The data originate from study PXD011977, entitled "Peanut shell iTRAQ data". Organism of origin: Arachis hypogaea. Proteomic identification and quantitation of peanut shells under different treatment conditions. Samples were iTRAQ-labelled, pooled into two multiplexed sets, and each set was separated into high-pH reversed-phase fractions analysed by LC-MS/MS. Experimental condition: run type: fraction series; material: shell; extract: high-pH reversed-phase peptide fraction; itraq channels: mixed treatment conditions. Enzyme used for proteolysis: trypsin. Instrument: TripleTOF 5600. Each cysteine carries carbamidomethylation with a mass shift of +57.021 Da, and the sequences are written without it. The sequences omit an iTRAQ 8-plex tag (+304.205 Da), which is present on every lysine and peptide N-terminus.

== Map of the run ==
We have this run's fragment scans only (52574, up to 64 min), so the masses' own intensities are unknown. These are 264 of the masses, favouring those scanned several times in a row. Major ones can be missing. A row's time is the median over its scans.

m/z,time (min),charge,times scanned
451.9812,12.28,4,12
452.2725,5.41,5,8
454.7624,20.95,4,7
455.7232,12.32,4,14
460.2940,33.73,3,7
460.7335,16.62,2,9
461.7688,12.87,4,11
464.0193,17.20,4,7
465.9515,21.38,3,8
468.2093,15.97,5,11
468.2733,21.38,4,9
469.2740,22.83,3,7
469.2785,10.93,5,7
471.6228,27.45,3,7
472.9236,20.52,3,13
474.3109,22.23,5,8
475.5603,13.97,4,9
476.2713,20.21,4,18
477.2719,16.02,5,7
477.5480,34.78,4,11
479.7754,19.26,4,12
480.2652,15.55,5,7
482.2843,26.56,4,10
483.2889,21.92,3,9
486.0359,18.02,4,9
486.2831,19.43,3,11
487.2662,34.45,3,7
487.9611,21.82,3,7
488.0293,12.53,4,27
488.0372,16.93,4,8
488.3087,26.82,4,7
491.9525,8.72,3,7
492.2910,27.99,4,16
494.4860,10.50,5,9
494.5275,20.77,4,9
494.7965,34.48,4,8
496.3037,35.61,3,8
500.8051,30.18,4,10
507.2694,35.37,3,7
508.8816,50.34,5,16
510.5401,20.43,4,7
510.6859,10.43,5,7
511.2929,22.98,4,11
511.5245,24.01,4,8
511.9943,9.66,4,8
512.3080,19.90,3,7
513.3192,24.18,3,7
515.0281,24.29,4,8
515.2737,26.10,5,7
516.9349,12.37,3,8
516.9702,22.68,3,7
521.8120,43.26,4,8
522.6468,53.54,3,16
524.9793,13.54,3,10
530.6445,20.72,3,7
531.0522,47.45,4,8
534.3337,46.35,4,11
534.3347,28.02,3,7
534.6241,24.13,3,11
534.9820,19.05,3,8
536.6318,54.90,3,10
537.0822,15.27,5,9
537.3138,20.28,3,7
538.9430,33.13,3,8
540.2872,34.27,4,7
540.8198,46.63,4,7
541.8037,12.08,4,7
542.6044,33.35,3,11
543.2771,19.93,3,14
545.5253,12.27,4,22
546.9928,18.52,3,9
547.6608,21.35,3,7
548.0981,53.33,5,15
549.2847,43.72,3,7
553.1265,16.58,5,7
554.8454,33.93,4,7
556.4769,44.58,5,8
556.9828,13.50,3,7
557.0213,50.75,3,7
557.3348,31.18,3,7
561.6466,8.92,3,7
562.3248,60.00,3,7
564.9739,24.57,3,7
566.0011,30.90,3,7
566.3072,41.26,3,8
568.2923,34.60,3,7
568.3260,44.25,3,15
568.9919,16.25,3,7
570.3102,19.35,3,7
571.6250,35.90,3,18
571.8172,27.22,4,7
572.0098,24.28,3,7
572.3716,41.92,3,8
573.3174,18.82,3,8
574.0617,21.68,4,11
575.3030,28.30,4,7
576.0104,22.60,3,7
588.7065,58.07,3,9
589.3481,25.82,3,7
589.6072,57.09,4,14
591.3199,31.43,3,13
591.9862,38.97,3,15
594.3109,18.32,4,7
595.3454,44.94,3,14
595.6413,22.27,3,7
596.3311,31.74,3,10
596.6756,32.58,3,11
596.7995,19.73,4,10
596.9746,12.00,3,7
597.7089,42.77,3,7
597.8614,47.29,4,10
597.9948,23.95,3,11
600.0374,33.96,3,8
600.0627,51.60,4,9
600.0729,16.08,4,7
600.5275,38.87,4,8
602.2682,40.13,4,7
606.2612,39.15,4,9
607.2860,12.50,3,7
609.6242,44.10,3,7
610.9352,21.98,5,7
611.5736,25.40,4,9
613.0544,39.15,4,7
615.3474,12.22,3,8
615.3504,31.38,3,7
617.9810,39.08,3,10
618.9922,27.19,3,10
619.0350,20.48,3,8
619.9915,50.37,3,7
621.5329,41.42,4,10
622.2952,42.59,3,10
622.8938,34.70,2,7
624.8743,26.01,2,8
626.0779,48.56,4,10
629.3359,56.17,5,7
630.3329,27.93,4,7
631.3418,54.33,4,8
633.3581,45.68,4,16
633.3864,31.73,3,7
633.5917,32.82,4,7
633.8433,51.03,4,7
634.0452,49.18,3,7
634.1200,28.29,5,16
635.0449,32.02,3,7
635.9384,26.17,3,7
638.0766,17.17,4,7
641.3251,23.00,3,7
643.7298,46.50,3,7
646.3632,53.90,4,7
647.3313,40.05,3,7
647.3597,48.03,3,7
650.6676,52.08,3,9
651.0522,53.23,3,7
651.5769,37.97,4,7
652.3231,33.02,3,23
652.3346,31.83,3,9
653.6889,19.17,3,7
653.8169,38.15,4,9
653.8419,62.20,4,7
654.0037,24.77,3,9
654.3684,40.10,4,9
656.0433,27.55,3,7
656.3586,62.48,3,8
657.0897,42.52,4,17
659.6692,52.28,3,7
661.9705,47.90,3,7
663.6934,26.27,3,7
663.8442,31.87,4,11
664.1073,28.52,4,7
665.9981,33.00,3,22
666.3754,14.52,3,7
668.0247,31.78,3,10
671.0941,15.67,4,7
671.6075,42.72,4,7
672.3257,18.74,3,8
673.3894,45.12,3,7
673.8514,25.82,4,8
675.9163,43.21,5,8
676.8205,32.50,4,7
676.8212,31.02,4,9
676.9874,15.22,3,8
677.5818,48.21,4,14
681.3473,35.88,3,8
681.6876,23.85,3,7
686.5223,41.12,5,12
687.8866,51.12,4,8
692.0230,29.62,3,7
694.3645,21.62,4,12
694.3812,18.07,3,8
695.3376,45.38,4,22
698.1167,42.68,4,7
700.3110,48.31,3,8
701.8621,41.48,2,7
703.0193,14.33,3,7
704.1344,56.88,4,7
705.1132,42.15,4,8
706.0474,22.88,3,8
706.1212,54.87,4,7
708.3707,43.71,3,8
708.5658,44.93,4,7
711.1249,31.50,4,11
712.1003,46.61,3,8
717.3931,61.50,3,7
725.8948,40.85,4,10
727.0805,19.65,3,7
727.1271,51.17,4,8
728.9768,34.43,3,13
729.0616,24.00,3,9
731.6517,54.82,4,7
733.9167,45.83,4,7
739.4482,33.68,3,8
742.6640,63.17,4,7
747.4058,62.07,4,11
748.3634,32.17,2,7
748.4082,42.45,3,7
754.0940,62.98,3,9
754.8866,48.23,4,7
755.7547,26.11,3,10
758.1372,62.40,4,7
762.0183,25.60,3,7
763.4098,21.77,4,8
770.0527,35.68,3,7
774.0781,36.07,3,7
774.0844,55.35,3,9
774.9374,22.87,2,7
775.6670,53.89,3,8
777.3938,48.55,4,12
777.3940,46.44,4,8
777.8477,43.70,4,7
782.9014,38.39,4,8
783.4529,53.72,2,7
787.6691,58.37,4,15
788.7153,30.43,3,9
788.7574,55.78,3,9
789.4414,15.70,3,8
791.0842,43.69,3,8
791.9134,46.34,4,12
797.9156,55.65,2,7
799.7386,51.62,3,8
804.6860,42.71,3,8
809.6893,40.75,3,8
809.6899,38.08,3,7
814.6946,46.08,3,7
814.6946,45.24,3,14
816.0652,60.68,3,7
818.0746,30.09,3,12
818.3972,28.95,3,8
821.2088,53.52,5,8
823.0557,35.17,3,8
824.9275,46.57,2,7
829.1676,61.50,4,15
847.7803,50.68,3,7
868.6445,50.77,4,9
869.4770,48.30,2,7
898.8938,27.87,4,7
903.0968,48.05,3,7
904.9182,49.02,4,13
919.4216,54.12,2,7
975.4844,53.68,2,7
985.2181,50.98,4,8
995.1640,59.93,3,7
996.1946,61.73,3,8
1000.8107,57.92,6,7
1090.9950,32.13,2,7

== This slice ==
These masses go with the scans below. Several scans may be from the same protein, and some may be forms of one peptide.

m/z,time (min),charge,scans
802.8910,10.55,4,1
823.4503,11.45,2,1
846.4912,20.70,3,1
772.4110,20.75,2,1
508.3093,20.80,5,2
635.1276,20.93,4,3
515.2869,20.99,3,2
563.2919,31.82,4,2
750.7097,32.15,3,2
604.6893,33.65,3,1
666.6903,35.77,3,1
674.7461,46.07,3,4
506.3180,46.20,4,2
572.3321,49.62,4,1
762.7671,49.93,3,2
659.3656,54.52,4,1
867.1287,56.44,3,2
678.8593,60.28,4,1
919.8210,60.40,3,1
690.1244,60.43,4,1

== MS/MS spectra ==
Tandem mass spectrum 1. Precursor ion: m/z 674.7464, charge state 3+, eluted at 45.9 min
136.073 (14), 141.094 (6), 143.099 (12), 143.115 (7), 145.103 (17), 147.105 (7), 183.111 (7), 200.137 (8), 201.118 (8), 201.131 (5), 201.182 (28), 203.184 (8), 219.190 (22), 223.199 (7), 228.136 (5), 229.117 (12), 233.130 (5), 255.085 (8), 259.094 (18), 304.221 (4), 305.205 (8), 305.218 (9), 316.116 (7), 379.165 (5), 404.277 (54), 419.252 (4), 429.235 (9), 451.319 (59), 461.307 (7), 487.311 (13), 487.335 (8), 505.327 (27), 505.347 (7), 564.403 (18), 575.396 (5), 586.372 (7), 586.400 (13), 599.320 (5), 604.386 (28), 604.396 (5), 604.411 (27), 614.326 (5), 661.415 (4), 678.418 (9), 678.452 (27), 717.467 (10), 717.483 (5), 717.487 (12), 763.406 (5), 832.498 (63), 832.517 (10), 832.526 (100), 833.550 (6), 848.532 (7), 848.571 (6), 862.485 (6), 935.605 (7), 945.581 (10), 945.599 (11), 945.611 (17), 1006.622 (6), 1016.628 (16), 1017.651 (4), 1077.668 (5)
Sequence: VTVLDLAASGINLK
Probability correct: 0.99
From: (S)-hydroxynitrile lyase (Ahy_A01g004878, A0A445EXE8)
Peak assignments:
404.277 b1+
429.235 internal TVLD
451.319 y1+
487.311 b2-H2O+
505.327 b2+
564.403 y2+
604.396 b3+
661.415 y3-NH3+
678.452 y3+
717.483 b4+
832.517 b5+
945.599 b6+
1006.622 y7+
1016.628 b7+
1077.668 y8+

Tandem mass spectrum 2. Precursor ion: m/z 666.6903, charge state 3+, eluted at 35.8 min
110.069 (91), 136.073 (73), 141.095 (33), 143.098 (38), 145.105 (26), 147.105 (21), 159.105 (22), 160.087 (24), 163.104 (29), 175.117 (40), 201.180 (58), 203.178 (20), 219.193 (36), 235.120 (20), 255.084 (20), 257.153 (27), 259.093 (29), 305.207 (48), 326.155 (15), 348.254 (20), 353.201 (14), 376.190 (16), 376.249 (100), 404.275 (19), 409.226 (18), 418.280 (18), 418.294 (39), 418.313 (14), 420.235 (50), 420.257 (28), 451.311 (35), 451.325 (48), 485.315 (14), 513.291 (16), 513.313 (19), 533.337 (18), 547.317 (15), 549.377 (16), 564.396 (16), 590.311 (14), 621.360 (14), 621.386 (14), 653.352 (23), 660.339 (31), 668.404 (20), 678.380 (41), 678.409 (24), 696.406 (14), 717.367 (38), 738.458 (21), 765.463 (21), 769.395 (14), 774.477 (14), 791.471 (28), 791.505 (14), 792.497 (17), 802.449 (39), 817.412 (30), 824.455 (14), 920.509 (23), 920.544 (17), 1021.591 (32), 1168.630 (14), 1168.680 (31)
Sequence: AHM(ox)GIFTELGVLYAR
Probability correct: 0.99
From: Clathrin heavy chain (Ahy_A07g031850, A0A445C5B9)
Peak assignments:
110.069 immonium H
136.073 immonium Y
175.117 y1+
257.153 b2++
348.254 a1+
376.249 b1+
409.226 y3+
485.315 a2+
513.313 b2+
621.360 y5+
660.339 b3+
678.380 y6+
717.367 b4+
791.471 y7+
920.509 y8+
1168.630 y10+

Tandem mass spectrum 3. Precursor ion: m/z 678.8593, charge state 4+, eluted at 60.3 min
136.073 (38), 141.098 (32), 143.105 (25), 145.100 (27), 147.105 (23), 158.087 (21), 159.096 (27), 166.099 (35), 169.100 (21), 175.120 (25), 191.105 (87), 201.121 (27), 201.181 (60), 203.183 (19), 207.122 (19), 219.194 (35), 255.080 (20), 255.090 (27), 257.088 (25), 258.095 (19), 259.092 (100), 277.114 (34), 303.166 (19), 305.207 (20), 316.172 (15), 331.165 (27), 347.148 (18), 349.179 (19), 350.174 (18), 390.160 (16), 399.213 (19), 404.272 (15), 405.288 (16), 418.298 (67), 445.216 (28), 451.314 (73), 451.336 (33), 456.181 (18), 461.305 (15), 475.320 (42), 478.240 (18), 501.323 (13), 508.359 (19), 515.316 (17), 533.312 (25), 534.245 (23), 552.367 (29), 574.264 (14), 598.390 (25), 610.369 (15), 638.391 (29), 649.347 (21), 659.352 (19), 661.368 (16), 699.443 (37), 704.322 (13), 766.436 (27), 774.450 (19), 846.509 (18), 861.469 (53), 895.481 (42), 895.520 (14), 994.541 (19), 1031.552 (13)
Sequence: IGYQEVIPAFEEAVSGMALGGIR as its M+1 isotope
Probability correct: 0.85
Could also be: anything else, probability 0.15
From: peptidylprolyl isomerase (Ahy_A04g017077, A0A445D9U1)
Peak assignments:
136.073 immonium Y
175.120 y1+
316.172 internal MAL
418.298 b1+
475.320 b2+
638.391 b3+
766.436 b4+
861.469 y9+
895.481 b5+
994.541 b6+
1031.552 y11+

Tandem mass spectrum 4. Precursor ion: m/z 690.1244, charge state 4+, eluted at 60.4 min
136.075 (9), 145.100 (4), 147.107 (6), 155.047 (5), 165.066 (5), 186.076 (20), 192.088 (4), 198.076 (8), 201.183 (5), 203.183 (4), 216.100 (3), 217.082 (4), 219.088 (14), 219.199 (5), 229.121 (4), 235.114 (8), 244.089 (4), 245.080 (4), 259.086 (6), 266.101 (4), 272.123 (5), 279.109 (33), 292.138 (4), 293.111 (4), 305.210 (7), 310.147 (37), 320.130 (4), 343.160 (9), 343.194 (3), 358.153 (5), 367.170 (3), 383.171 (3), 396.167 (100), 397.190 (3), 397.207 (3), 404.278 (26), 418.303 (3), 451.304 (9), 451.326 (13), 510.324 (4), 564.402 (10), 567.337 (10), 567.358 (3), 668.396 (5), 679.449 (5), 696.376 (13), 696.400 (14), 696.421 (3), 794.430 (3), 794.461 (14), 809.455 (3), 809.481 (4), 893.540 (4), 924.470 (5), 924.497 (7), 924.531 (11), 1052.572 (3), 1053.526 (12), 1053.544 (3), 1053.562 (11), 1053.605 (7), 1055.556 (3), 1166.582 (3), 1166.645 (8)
Sequence: VYEIDELVGDAVVSAVN(deam)DIK
Probability correct: 0.95
From: glycerophosphodiester phosphodiesterase (Ahy_A01g004650, A0A445EWP0)
Peak assignments:
136.075 immonium Y
272.123 internal VGD
343.160 internal VGDA
404.278 b1+
451.326 y1+
564.402 y2+
567.337 b2+
668.396 a3+
696.376 b3+
794.461 y4+
809.481 b4+
893.540 y5+
924.497 b5+
1053.544 b6+
1166.645 b7+

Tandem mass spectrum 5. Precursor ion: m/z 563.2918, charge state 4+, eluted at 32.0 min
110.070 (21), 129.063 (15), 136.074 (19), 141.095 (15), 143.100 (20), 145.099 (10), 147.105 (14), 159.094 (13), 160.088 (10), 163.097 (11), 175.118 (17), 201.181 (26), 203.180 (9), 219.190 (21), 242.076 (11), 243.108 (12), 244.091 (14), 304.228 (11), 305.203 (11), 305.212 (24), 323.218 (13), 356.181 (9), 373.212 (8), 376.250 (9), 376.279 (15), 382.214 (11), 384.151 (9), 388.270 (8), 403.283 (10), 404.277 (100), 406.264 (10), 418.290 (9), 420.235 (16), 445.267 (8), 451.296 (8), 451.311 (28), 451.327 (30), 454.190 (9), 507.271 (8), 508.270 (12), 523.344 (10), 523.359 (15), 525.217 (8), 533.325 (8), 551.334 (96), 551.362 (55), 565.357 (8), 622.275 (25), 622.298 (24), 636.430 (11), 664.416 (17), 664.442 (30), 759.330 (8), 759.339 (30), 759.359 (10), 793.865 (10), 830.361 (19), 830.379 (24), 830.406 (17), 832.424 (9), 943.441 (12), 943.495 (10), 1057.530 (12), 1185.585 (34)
Sequence: VFLAGDSAGANLAHNMAMR
Probability correct: 0.90
From: Alpha/beta hydrolase fold-3 domain-containing protein (Ahy_A10g049432, A0A445B746)
Peak assignments:
110.070 immonium H
175.118 y1+
243.108 internal GAN
244.091 internal AGD
305.212 tag ion
376.279 a1+
404.277 b1+
454.190 internal AHNM
523.359 a2+
622.275 y5+
636.430 a3+
664.442 b3+
759.339 y6+
793.865 y16++
830.379 y7+
1185.585 y11+

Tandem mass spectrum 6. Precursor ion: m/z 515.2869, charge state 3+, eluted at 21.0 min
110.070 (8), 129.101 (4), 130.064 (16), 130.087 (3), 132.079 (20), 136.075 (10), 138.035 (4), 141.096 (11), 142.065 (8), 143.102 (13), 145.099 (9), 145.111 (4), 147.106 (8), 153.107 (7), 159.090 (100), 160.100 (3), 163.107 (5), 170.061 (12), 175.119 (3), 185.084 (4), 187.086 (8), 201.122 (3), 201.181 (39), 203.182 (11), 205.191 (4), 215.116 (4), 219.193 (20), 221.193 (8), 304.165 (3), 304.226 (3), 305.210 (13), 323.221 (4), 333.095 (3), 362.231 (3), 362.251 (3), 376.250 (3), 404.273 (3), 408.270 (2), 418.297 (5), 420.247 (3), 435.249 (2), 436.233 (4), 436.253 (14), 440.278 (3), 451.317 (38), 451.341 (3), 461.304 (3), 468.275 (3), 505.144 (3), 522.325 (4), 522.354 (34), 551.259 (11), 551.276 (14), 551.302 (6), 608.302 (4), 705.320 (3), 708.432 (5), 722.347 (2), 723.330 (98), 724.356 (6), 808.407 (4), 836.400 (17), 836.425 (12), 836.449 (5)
Sequence: MDGDLWAK
Probability correct: 0.99
From: Clathrin heavy chain (Ahy_A07g031850, A0A445C5B9)
Peak assignments:
159.090 immonium W
305.210 tag ion
436.253 b1+
451.317 y1+
522.354 y2+
551.276 b2+
608.302 b3+
705.320 b4-H2O+
708.432 y3+
723.330 b4+
836.425 b5+

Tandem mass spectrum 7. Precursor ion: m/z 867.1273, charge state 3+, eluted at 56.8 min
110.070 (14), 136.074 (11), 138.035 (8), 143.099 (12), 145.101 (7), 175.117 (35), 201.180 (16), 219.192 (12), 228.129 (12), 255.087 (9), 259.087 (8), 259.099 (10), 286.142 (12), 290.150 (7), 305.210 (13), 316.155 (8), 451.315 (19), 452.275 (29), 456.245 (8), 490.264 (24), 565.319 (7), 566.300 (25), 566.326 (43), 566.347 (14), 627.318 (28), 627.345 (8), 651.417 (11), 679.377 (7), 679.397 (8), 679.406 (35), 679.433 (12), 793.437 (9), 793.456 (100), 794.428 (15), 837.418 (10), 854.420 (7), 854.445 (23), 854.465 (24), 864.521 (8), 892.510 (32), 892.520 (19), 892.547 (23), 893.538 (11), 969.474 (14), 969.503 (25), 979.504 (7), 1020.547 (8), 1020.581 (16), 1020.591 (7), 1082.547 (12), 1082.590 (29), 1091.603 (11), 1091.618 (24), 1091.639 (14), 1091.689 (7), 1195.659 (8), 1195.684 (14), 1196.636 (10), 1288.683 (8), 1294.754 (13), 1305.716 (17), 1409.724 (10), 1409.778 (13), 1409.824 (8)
Sequence: FNLNVQAVDVLLDNIHSIDR
Probability correct: 0.99
From: Clathrin heavy chain (Ahy_A07g031850, A0A445C5B9)
Peak assignments:
110.070 immonium H
175.117 y1+
286.142 internal AVD
290.150 y2+
305.210 tag ion
452.275 b1+
456.245 internal LLDN
490.264 y4+
566.326 b2+
627.318 y5+
651.417 a3+
679.406 b3+
793.456 b4+
837.418 y7-NH3+
854.445 y7+
864.521 a5+
892.520 b5+
969.474 y8+
1020.581 b6+
1082.547 y9+
1091.618 b7+
1195.659 y10+
1288.683 b9-NH3+
1305.716 b9+
1409.724 y12+

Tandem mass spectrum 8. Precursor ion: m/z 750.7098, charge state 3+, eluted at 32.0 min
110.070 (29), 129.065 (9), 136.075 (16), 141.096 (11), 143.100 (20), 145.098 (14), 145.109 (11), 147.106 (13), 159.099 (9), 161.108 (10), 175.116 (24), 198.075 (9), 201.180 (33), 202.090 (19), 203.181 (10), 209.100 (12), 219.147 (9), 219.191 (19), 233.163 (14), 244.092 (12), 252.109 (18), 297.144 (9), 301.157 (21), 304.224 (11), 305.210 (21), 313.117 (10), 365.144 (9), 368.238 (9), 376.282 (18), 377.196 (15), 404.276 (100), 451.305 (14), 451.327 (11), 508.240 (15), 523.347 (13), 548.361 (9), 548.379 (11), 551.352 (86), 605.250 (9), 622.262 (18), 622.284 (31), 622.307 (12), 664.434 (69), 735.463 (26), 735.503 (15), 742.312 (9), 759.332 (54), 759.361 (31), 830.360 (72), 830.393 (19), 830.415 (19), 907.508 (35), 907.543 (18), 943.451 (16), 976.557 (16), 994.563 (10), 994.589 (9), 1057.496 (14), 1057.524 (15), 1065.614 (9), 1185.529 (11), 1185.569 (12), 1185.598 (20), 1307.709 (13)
The same neutral mass as scan 5, in a different charge state and at about the same time. The peaks in common include that scan's b1+, b3+, y1+, y5+, y6+, y7+ and y11+.
Sequence: VFLAGDSAGANLAHNMAMR
Probability correct: 0.99
From: Alpha/beta hydrolase fold-3 domain-containing protein (Ahy_A10g049432, A0A445B746)
Peak assignments:
110.070 immonium H
129.065 internal AG
175.116 y1+
244.092 internal AGD
252.109 internal HN
305.210 tag ion
376.282 a1+
377.196 y3+
404.276 b1+
508.240 y4+
523.347 a2+
551.352 b2+
605.250 y5-NH3+
622.284 y5+
664.434 b3+
735.463 b4+
742.312 y6-NH3+
759.332 y6+
830.360 y7+
907.508 b6+
943.451 y8+
976.557 b7-H2O+
994.563 b7+
1057.496 y9+
1185.569 y11+
1307.709 b11+

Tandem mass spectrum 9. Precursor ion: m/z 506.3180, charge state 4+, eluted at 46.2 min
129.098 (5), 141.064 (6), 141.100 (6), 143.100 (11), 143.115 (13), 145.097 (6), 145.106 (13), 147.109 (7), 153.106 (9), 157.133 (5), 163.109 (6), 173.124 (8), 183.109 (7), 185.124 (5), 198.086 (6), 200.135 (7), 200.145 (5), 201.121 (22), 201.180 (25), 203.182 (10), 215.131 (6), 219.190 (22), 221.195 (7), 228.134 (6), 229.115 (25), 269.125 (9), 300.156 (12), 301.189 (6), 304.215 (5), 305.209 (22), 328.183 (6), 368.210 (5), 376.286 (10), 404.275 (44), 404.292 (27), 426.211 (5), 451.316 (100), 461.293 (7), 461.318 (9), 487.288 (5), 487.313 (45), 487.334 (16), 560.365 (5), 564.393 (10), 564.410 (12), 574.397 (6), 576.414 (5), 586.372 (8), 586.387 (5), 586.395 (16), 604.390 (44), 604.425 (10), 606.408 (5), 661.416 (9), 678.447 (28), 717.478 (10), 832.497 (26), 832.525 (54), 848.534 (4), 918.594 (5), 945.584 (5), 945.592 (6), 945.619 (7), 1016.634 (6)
Same neutral mass as scan 1, in a different charge state and at about the same time. The peaks in common include scan 1's b1+, b3+, b4+, b6+, b7+, y1+, y2+ and y3+.
Sequence: VTVLDLAASGINLK
Probability correct: 0.99
From: (S)-hydroxynitrile lyase (Ahy_A01g004878, A0A445EXE8)
Peak assignments:
201.121 internal TV
228.134 internal IN
229.115 internal LD
300.156 internal DLA
305.209 tag ion
328.183 internal VLD
376.286 a1+
404.275 b1+
451.316 y1+
487.313 b2-H2O+
564.410 y2+
576.414 a3+
586.387 b3-H2O+
604.390 b3+
661.416 y3-NH3+
678.447 y3+
717.478 b4+
832.497 b5+
848.534 y5+
945.592 b6+
1016.634 b7+

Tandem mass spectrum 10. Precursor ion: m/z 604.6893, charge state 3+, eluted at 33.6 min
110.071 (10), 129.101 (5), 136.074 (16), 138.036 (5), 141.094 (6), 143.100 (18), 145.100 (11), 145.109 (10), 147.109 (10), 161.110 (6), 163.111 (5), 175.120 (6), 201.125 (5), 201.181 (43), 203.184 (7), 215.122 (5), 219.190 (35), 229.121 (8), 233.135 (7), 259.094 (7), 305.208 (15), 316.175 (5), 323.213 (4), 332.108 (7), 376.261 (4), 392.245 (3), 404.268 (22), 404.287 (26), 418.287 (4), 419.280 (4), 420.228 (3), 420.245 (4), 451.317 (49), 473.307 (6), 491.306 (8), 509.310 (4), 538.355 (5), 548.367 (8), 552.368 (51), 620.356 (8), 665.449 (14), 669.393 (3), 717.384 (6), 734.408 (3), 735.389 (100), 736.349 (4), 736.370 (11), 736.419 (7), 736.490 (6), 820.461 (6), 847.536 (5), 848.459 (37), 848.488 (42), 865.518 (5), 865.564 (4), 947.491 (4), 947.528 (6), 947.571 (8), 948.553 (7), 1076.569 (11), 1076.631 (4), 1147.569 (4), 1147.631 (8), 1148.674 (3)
Sequence: VSEDLVEAITK
Probability correct: 0.99
From: Cupin type-1 domain-containing protein (Ahy_B05g079403, A0A444Z9S0)
Peak assignments:
332.108 internal SED
404.287 b1+
451.317 y1+
473.307 b2-H2O+
491.306 b2+
552.368 y2+
620.356 b3+
665.449 y3+
717.384 b4-H2O+
735.389 b4+
736.490 y4+
848.459 b5+
848.488 y5-NH3+
865.518 y5+
947.528 b6+
947.571 y6-NH3+
1076.569 b7+
1147.631 b8+

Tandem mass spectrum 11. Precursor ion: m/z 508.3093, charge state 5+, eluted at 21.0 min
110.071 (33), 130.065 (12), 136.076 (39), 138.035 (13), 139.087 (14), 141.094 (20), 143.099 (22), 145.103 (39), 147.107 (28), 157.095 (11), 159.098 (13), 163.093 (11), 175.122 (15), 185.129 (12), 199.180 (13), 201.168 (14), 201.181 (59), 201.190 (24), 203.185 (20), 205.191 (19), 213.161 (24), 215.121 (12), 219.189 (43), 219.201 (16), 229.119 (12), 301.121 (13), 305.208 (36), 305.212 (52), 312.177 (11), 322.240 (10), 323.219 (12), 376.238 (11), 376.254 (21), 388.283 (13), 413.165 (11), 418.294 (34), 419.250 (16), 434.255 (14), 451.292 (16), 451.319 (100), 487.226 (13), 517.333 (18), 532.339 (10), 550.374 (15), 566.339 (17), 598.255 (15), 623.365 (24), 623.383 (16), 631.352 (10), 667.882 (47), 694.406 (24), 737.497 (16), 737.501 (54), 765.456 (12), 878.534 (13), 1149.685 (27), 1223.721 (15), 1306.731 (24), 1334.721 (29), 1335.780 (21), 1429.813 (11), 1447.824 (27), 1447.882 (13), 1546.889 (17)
Sequence: KPAEDGQLVILAAGDK
Probability correct: 0.99
From: Glyoxylate/succinic semialdehyde reductase (Ahy_A02g009788, A0A445EID0)
Peak assignments:
305.212 tag ion
413.165 internal PAED
451.319 y1+
566.339 y2+
623.365 y3+
667.882 b7++
694.406 y4+
737.501 b1+
765.456 y5+
878.534 y6+
1149.685 b5+
1429.813 b8-H2O+
1447.824 b8+
1546.889 b9+

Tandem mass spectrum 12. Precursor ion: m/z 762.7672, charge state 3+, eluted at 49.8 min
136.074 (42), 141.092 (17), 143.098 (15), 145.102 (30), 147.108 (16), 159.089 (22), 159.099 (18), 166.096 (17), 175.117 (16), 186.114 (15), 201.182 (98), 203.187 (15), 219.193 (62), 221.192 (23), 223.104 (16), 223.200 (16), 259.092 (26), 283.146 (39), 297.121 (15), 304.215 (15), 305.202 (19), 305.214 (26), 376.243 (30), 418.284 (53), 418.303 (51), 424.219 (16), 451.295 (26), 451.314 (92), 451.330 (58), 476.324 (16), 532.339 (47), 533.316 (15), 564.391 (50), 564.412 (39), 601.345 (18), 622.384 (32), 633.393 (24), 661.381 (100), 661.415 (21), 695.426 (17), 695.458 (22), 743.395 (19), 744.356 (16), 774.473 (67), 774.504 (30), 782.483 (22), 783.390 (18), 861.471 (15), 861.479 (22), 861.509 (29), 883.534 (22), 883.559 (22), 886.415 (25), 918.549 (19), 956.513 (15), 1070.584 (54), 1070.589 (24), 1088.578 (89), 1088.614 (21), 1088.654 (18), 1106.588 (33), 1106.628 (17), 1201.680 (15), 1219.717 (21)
Sequence: INELSGTSLALTSMLK
Probability correct: 0.99
From: Glabrous enhancer-binding protein-like DBD domain-containing protein (Ahy_A06g029584, A0A445CTY4)
Peak assignments:
305.214 tag ion
418.303 b1+
451.314 y1+
532.339 b2+
564.412 y2+
633.393 a3+
661.381 b3+
695.458 y3+
774.473 b4+
782.483 y4+
861.509 b5+
883.534 y5+
1088.578 b8-H2O+
1106.588 b8+
1201.680 b9-H2O+
1219.717 b9+

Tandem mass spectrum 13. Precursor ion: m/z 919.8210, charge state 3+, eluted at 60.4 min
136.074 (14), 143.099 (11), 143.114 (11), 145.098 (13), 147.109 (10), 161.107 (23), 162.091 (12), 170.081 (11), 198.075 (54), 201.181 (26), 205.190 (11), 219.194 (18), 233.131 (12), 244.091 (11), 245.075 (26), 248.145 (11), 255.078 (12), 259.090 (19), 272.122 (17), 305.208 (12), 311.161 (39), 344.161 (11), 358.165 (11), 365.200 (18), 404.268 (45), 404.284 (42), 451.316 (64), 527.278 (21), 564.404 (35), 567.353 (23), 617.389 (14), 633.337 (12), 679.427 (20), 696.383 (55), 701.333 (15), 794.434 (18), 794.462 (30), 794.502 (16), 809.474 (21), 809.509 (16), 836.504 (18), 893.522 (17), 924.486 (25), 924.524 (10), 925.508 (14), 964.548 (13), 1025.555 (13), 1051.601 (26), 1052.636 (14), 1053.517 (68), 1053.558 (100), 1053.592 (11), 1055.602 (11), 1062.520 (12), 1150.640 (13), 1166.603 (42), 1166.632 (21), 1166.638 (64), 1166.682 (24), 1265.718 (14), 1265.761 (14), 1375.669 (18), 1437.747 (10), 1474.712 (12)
Same neutral mass as scan 4, at another charge and at about the same time. The peaks in common include that scan's b4+, b5+, b6+, b7+, y1+, y2+, y4+ and y5+.
Sequence: VYEIDELVGDAVVSAVN(deam)DIK
Probability correct: 0.99
From: glycerophosphodiester phosphodiesterase (Ahy_A01g004650, A0A445EWP0)
Peak assignments:
136.074 immonium Y
244.091 internal GDA
358.165 internal EID
404.284 b1+
451.316 y1+
564.404 y2+
567.353 b2+
679.427 y3+
696.383 b3+
794.462 y4+
809.474 b4+
893.522 y5+
924.486 b5+
964.548 y6+
1025.555 a6+
1051.601 y7+
1053.558 b6+
1150.640 y8+
1166.632 b7+
1265.718 b8+
1437.747 b10+

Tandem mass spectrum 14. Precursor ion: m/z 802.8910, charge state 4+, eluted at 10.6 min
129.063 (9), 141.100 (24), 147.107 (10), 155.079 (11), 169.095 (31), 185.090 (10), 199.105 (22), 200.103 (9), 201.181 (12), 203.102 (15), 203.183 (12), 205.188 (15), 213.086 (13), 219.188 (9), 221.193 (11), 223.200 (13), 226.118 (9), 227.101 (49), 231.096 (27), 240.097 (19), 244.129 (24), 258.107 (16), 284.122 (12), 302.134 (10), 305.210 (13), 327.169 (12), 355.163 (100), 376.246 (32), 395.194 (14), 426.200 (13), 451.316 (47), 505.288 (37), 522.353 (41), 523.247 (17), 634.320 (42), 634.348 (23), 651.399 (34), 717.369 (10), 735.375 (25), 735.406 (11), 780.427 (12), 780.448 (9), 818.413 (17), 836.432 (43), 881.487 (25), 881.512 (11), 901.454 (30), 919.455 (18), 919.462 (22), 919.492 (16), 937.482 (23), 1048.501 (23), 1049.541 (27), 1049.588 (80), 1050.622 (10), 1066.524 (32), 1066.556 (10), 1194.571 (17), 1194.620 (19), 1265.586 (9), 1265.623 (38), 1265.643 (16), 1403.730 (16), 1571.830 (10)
Sequence: AEETTTEQAATEAPAPEQPATEEAK
Probability correct: 0.99
From: Uncharacterized protein (Ahy_A01g000719, A0A445EL02)
Peak assignments:
185.090 internal TT-H2O
200.103 internal QA
203.102 internal TT
213.086 internal ET-H2O
226.118 internal QP
227.101 internal PE
231.096 internal ET
240.097 internal EQ-H2O
244.129 internal AAT
258.107 internal EQ
284.122 internal ATE-H2O
302.134 internal ATE
355.163 internal PEQ
376.246 b1+
395.194 internal PAPE
426.200 internal APEQ
451.316 y1+
505.288 b2+
522.353 y2+
651.399 y3+
717.369 b4-H2O+
735.375 b4+
780.448 y4+
818.413 b5-H2O+
836.432 b5+
881.487 y5+
919.462 b6-H2O+
937.482 b6+
1048.501 b7-H2O+
1049.588 y7+
1066.524 b7+
1194.571 b8+
1265.623 b9+
1403.730 y10+
1571.830 y12+

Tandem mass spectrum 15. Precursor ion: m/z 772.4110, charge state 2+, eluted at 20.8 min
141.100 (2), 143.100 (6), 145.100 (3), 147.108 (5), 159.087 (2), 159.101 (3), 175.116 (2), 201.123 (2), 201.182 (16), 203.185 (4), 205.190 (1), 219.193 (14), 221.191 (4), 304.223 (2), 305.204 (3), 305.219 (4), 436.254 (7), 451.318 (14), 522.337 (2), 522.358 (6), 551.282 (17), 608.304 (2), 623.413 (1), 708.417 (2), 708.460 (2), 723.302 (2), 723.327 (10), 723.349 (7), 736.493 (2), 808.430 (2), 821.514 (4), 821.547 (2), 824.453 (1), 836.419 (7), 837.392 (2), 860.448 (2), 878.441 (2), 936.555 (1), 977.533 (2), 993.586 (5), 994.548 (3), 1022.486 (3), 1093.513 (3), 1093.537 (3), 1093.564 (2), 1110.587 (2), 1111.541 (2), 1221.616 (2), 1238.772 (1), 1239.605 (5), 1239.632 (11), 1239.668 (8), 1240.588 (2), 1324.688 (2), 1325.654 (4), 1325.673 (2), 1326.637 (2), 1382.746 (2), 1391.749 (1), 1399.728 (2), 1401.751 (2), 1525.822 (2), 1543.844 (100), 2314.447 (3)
Same neutral mass as scan 6, in a different charge state and at about the same time. Shared peaks include scan 6's b1+, b2+, b3+, b4+, b5+, y1+ and y2+.
Sequence: MDGDLWAK
Probability correct: 0.99
From: Clathrin heavy chain (Ahy_A07g031850, A0A445C5B9)
Peak assignments:
436.254 b1+
451.318 y1+
522.358 y2+
551.282 b2+
608.304 b3+
723.327 b4+
821.514 y4+
836.419 b5+
936.555 y5+
993.586 y6+
1022.486 b6+
1093.537 b7+
1543.844 parent+

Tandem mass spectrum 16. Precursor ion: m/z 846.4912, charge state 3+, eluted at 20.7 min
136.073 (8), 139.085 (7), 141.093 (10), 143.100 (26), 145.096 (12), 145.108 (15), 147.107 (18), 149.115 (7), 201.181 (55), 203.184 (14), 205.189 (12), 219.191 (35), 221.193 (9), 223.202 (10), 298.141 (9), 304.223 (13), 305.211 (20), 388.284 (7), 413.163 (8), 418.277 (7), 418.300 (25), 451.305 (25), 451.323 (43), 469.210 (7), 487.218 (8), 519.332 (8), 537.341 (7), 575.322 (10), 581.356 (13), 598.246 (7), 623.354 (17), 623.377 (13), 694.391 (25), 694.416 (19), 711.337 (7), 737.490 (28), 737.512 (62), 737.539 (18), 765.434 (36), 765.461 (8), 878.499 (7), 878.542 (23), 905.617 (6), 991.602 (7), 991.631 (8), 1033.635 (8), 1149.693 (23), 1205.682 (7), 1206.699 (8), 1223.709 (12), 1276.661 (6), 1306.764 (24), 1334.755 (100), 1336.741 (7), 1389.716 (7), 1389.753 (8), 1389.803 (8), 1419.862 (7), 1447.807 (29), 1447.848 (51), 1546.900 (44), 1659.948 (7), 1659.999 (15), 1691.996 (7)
Same neutral mass as scan 11, in a different charge state and at about the same time. Shared peaks include scan 11's b1+, b5+, b8+, b9+, y1+, y3+, y4+ and y6+.
Sequence: KPAEDGQLVILAAGDK
Probability correct: 0.99
From: Glyoxylate/succinic semialdehyde reductase (Ahy_A02g009788, A0A445EID0)
Peak assignments:
298.141 internal PAE
451.323 y1+
537.341 y8-NH3++
623.377 y3+
694.416 y4+
737.512 b1+
765.434 y5+
765.461 b9-NH3++
878.542 y6+
905.617 b3+
991.602 y7+
1149.693 b5+
1206.699 b6+
1306.764 a7+
1334.755 b7+
1447.848 b8+
1546.900 b9+
1659.999 b10+

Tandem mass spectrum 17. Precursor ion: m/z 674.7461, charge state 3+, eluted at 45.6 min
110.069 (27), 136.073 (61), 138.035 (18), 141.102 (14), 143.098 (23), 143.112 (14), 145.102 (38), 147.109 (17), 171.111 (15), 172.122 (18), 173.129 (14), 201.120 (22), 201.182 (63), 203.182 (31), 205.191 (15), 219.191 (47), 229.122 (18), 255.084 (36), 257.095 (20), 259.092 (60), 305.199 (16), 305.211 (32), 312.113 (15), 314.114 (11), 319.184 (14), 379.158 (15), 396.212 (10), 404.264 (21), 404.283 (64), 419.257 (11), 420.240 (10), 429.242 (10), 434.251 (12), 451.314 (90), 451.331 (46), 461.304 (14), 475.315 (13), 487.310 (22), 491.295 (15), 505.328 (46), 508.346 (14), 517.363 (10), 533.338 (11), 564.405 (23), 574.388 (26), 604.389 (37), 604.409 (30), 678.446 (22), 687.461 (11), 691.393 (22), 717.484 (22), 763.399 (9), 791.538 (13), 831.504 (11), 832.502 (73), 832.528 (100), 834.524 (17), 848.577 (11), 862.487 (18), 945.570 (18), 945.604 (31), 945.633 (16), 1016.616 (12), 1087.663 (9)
Same precursor as scan 1 and at about the same time. Recurring here: scan 1's b3+, b4+, b5+, b6+, b7+, y1+, y2+ and y3+.
Sequence: VTVLDLAASGINLK
Probability correct: 0.99
From: (S)-hydroxynitrile lyase (Ahy_A01g004878, A0A445EXE8)
Peak assignments:
305.211 tag ion
404.283 b1+
451.314 y1+
487.310 b2-H2O+
505.328 b2+
564.405 y2+
604.389 b3+
678.446 y3+
717.484 b4+
791.538 y4+
832.502 b5+
945.604 b6+
1016.616 b7+
1087.663 b8+

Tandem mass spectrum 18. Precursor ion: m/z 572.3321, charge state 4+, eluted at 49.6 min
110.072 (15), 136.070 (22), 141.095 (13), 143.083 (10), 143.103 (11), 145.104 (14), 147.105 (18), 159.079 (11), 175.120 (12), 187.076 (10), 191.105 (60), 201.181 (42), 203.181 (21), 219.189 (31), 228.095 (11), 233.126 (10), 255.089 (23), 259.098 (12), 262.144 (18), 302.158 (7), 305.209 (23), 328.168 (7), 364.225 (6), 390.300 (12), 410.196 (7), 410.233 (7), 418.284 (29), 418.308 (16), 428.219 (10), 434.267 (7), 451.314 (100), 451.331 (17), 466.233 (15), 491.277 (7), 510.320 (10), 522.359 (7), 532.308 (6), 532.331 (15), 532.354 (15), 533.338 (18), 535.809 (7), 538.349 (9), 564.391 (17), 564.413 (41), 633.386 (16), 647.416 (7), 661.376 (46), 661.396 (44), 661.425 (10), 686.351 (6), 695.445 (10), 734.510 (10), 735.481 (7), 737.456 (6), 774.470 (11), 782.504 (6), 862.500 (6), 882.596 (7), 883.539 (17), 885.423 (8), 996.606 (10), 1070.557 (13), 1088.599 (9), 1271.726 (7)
The same neutral mass as scan 12, at another charge and at about the same time. Recurring here: that scan's b2+, b3+, b4+, y1+, y2+, y3+ and y5+.
Sequence: INELSGTSLALTSMLK
Probability correct: 0.99
From: Glabrous enhancer-binding protein-like DBD domain-containing protein (Ahy_A06g029584, A0A445CTY4)
Peak assignments:
390.300 a1+
451.314 y1+
532.331 b2+
564.413 y2+
633.386 a3+
661.376 b3+
695.445 y3+
774.470 b4+
883.539 y5+
996.606 y6+
1088.599 b8-H2O+

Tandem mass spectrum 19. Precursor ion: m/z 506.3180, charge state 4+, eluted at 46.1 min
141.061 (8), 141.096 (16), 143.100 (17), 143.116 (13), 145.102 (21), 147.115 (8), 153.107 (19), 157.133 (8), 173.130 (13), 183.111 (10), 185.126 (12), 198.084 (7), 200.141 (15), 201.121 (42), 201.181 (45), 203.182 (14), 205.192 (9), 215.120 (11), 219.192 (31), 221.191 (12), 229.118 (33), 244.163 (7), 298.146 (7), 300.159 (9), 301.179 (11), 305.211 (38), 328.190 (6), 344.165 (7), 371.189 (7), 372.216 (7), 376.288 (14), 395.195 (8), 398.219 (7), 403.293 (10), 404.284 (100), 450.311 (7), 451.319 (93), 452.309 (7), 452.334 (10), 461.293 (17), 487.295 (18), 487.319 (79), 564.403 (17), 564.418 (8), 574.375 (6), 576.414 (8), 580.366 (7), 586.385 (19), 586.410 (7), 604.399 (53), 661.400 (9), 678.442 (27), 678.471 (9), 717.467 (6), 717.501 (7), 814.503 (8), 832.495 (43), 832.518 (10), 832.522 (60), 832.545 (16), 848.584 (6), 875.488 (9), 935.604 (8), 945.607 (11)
Same precursor as scan 9 and at about the same time. Shared peaks include scan 9's b1+, b3+, b6+, y1+, y2+ and y3+.
Sequence: VTVLDLAASGINLK
Probability correct: 0.99
From: (S)-hydroxynitrile lyase (Ahy_A01g004878, A0A445EXE8)
Peak assignments:
300.159 internal DLA
305.211 tag ion
328.190 internal VLD
376.288 a1+
404.284 b1+
451.319 y1+
487.319 b2-H2O+
564.403 y2+
586.385 b3-H2O+
604.399 b3+
678.442 y3+
814.503 b5-H2O+
832.518 b5+
945.607 b6+

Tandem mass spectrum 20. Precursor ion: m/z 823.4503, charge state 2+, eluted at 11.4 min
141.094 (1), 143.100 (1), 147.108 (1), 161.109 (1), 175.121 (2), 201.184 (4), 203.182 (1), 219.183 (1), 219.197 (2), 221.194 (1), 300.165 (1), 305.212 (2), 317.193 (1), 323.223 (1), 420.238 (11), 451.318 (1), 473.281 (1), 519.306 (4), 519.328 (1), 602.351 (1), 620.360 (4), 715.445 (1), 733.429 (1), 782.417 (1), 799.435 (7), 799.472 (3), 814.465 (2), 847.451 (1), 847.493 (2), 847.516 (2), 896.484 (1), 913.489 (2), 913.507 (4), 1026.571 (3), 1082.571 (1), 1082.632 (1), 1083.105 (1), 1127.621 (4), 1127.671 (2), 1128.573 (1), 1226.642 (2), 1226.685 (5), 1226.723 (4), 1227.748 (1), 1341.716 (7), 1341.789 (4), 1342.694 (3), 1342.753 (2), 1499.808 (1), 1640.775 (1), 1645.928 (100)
Sequence: DVTINPQTGVAAR
Probability correct: 0.99
From: Alpha/beta hydrolase fold-3 domain-containing protein (Ahy_A10g049432, A0A445B746)
Peak assignments:
175.121 y1+
300.165 y3-NH3+
305.212 tag ion
317.193 y3+
420.238 b1+
473.281 y5+
519.306 b2+
602.351 b3-H2O+
620.360 b3+
733.429 b4+
782.417 y8-NH3+
799.435 y8+
814.465 parent-H2O++
847.493 b5+
913.489 y9+
1026.571 y10+
1127.621 y11+
1226.685 y12+

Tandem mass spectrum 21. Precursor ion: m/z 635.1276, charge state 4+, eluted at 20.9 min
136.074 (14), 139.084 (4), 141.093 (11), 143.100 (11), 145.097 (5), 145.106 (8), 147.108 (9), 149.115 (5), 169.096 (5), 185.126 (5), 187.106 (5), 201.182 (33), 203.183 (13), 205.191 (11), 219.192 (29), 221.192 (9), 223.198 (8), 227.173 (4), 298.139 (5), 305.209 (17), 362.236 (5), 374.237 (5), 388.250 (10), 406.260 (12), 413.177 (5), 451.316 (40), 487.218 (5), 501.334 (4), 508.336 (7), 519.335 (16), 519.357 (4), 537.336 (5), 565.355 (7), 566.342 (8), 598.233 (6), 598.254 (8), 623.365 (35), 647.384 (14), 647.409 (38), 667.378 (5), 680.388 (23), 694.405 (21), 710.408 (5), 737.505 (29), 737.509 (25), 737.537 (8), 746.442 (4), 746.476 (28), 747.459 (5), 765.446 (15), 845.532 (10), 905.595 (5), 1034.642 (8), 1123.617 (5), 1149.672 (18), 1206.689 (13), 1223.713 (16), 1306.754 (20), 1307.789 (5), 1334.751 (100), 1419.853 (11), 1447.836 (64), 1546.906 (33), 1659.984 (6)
The same neutral mass as scan 11, at another charge and at about the same time. The peaks in common include that scan's b5+, b8+, b9+, y1+, y2+, y3+, y4+ and y5+.
Sequence: KPAEDGQLVILAAGDK
Probability correct: 0.99
From: Glyoxylate/succinic semialdehyde reductase (Ahy_A02g009788, A0A445EID0)
Peak assignments:
169.096 internal PA
227.173 internal IL
298.139 internal PAE
451.316 y1+
537.336 y8-NH3++
566.342 y2+
623.365 y3+
694.405 y4+
737.509 b1+
765.446 y5+
905.595 b3+
1034.642 b4+
1149.672 b5+
1206.689 b6+
1306.754 a7+
1334.751 b7+
1447.836 b8+
1546.906 b9+
1659.984 b10+

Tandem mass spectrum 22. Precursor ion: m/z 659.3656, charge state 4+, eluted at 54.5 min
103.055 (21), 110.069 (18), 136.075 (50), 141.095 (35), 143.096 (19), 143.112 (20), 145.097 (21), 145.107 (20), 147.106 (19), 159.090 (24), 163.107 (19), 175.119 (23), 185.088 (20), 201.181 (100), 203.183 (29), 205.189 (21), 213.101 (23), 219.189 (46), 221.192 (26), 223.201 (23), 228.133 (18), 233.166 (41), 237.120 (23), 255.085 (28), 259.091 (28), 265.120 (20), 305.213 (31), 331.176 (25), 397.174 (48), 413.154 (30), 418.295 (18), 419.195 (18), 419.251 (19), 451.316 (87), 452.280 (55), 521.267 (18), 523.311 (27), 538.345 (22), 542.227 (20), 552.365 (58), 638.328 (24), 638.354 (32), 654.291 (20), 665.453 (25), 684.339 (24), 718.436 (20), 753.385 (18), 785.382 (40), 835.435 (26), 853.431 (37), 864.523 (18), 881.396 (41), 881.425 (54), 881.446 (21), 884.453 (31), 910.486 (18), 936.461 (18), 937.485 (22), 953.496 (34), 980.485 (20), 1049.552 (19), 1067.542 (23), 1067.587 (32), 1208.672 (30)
Sequence: FADNTTLFLVPPSDFLTK
Probability correct: 0.99
From: RRM domain-containing protein (Ahy_B03g068218, A0A445A9D8)
Peak assignments:
305.213 tag ion
397.174 internal PPSD
451.316 y1+
452.280 b1+
523.311 b2+
552.365 y2+
638.354 b3+
665.453 y3+
835.435 b5-H2O+
853.431 b5+
936.461 b6-H2O+
1049.552 b7-H2O+
1067.587 b7+
1208.672 y8+

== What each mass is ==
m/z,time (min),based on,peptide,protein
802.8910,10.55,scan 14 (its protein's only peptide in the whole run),AEETTTEQAATEAPAPEQPATEEAK,Uncharacterized protein (A0A445EL02) (rests on one peptide)
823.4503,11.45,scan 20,DVTINPQTGVAAR,Alpha/beta hydrolase fold-3 domain-containing protein (A0A445B746)
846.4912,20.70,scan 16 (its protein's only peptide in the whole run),KPAEDGQLVILAAGDK,Glyoxylate/succinic semialdehyde reductase (A0A445EID0) (rests on one peptide)
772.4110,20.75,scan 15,MDGDLWAK,Clathrin heavy chain (A0A445C5B9)
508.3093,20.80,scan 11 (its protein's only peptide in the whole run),KPAEDGQLVILAAGDK,Glyoxylate/succinic semialdehyde reductase (A0A445EID0) (rests on one peptide)
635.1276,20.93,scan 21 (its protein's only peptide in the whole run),KPAEDGQLVILAAGDK,Glyoxylate/succinic semialdehyde reductase (A0A445EID0) (rests on one peptide)
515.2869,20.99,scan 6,MDGDLWAK,Clathrin heavy chain (A0A445C5B9)
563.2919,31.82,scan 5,VFLAGDSAGANLAHNMAMR,Alpha/beta hydrolase fold-3 domain-containing protein (A0A445B746)
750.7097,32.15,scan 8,VFLAGDSAGANLAHNMAMR,Alpha/beta hydrolase fold-3 domain-containing protein (A0A445B746)
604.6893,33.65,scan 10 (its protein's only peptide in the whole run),VSEDLVEAITK,Cupin type-1 domain-containing protein (A0A444Z9S0) (rests on one peptide)
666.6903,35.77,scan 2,AHM(ox)GIFTELGVLYAR,Clathrin heavy chain (A0A445C5B9)
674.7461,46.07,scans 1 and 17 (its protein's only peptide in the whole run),VTVLDLAASGINLK,(S)-hydroxynitrile lyase (A0A445EXE8) (rests on one peptide)
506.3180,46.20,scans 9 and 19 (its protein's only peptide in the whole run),VTVLDLAASGINLK,(S)-hydroxynitrile lyase (A0A445EXE8) (rests on one peptide)
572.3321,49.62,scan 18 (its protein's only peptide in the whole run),INELSGTSLALTSMLK,Glabrous enhancer-binding protein-like DBD domain-containing protein (A0A445CTY4) (rests on one peptide)
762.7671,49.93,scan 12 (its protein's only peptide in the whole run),INELSGTSLALTSMLK,Glabrous enhancer-binding protein-like DBD domain-containing protein (A0A445CTY4) (rests on one peptide)
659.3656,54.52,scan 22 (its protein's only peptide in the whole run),FADNTTLFLVPPSDFLTK,RRM domain-containing protein (A0A445A9D8) (rests on one peptide)
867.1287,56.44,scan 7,FNLNVQAVDVLLDNIHSIDR,Clathrin heavy chain (A0A445C5B9)
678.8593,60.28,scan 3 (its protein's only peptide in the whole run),IGYQEVIPAFEEAVSGMALGGIR as its M+1 isotope,peptidylprolyl isomerase (A0A445D9U1) (rests on one peptide)
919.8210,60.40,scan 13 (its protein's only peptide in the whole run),VYEIDELVGDAVVSAVN(deam)DIK,glycerophosphodiester phosphodiesterase (A0A445EWP0) (rests on one peptide)
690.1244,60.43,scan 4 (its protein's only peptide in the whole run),VYEIDELVGDAVVSAVN(deam)DIK,glycerophosphodiester phosphodiesterase (A0A445EWP0) (rests on one peptide)

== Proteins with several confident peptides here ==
- Scans 2, 6, 7 and 15: 3 peptides of Clathrin heavy chain (Ahy_A07g031850, A0A445C5B9). These scans cover residues 965-972, 1089-1108 and 1326-1340 of its 1708 residues.
- Scans 5, 8 and 20: 2 peptides of Alpha/beta hydrolase fold-3 domain-containing protein (Ahy_A10g049432, A0A445B746). These scans cover residues 48-60 and 158-176 of its 305 residues.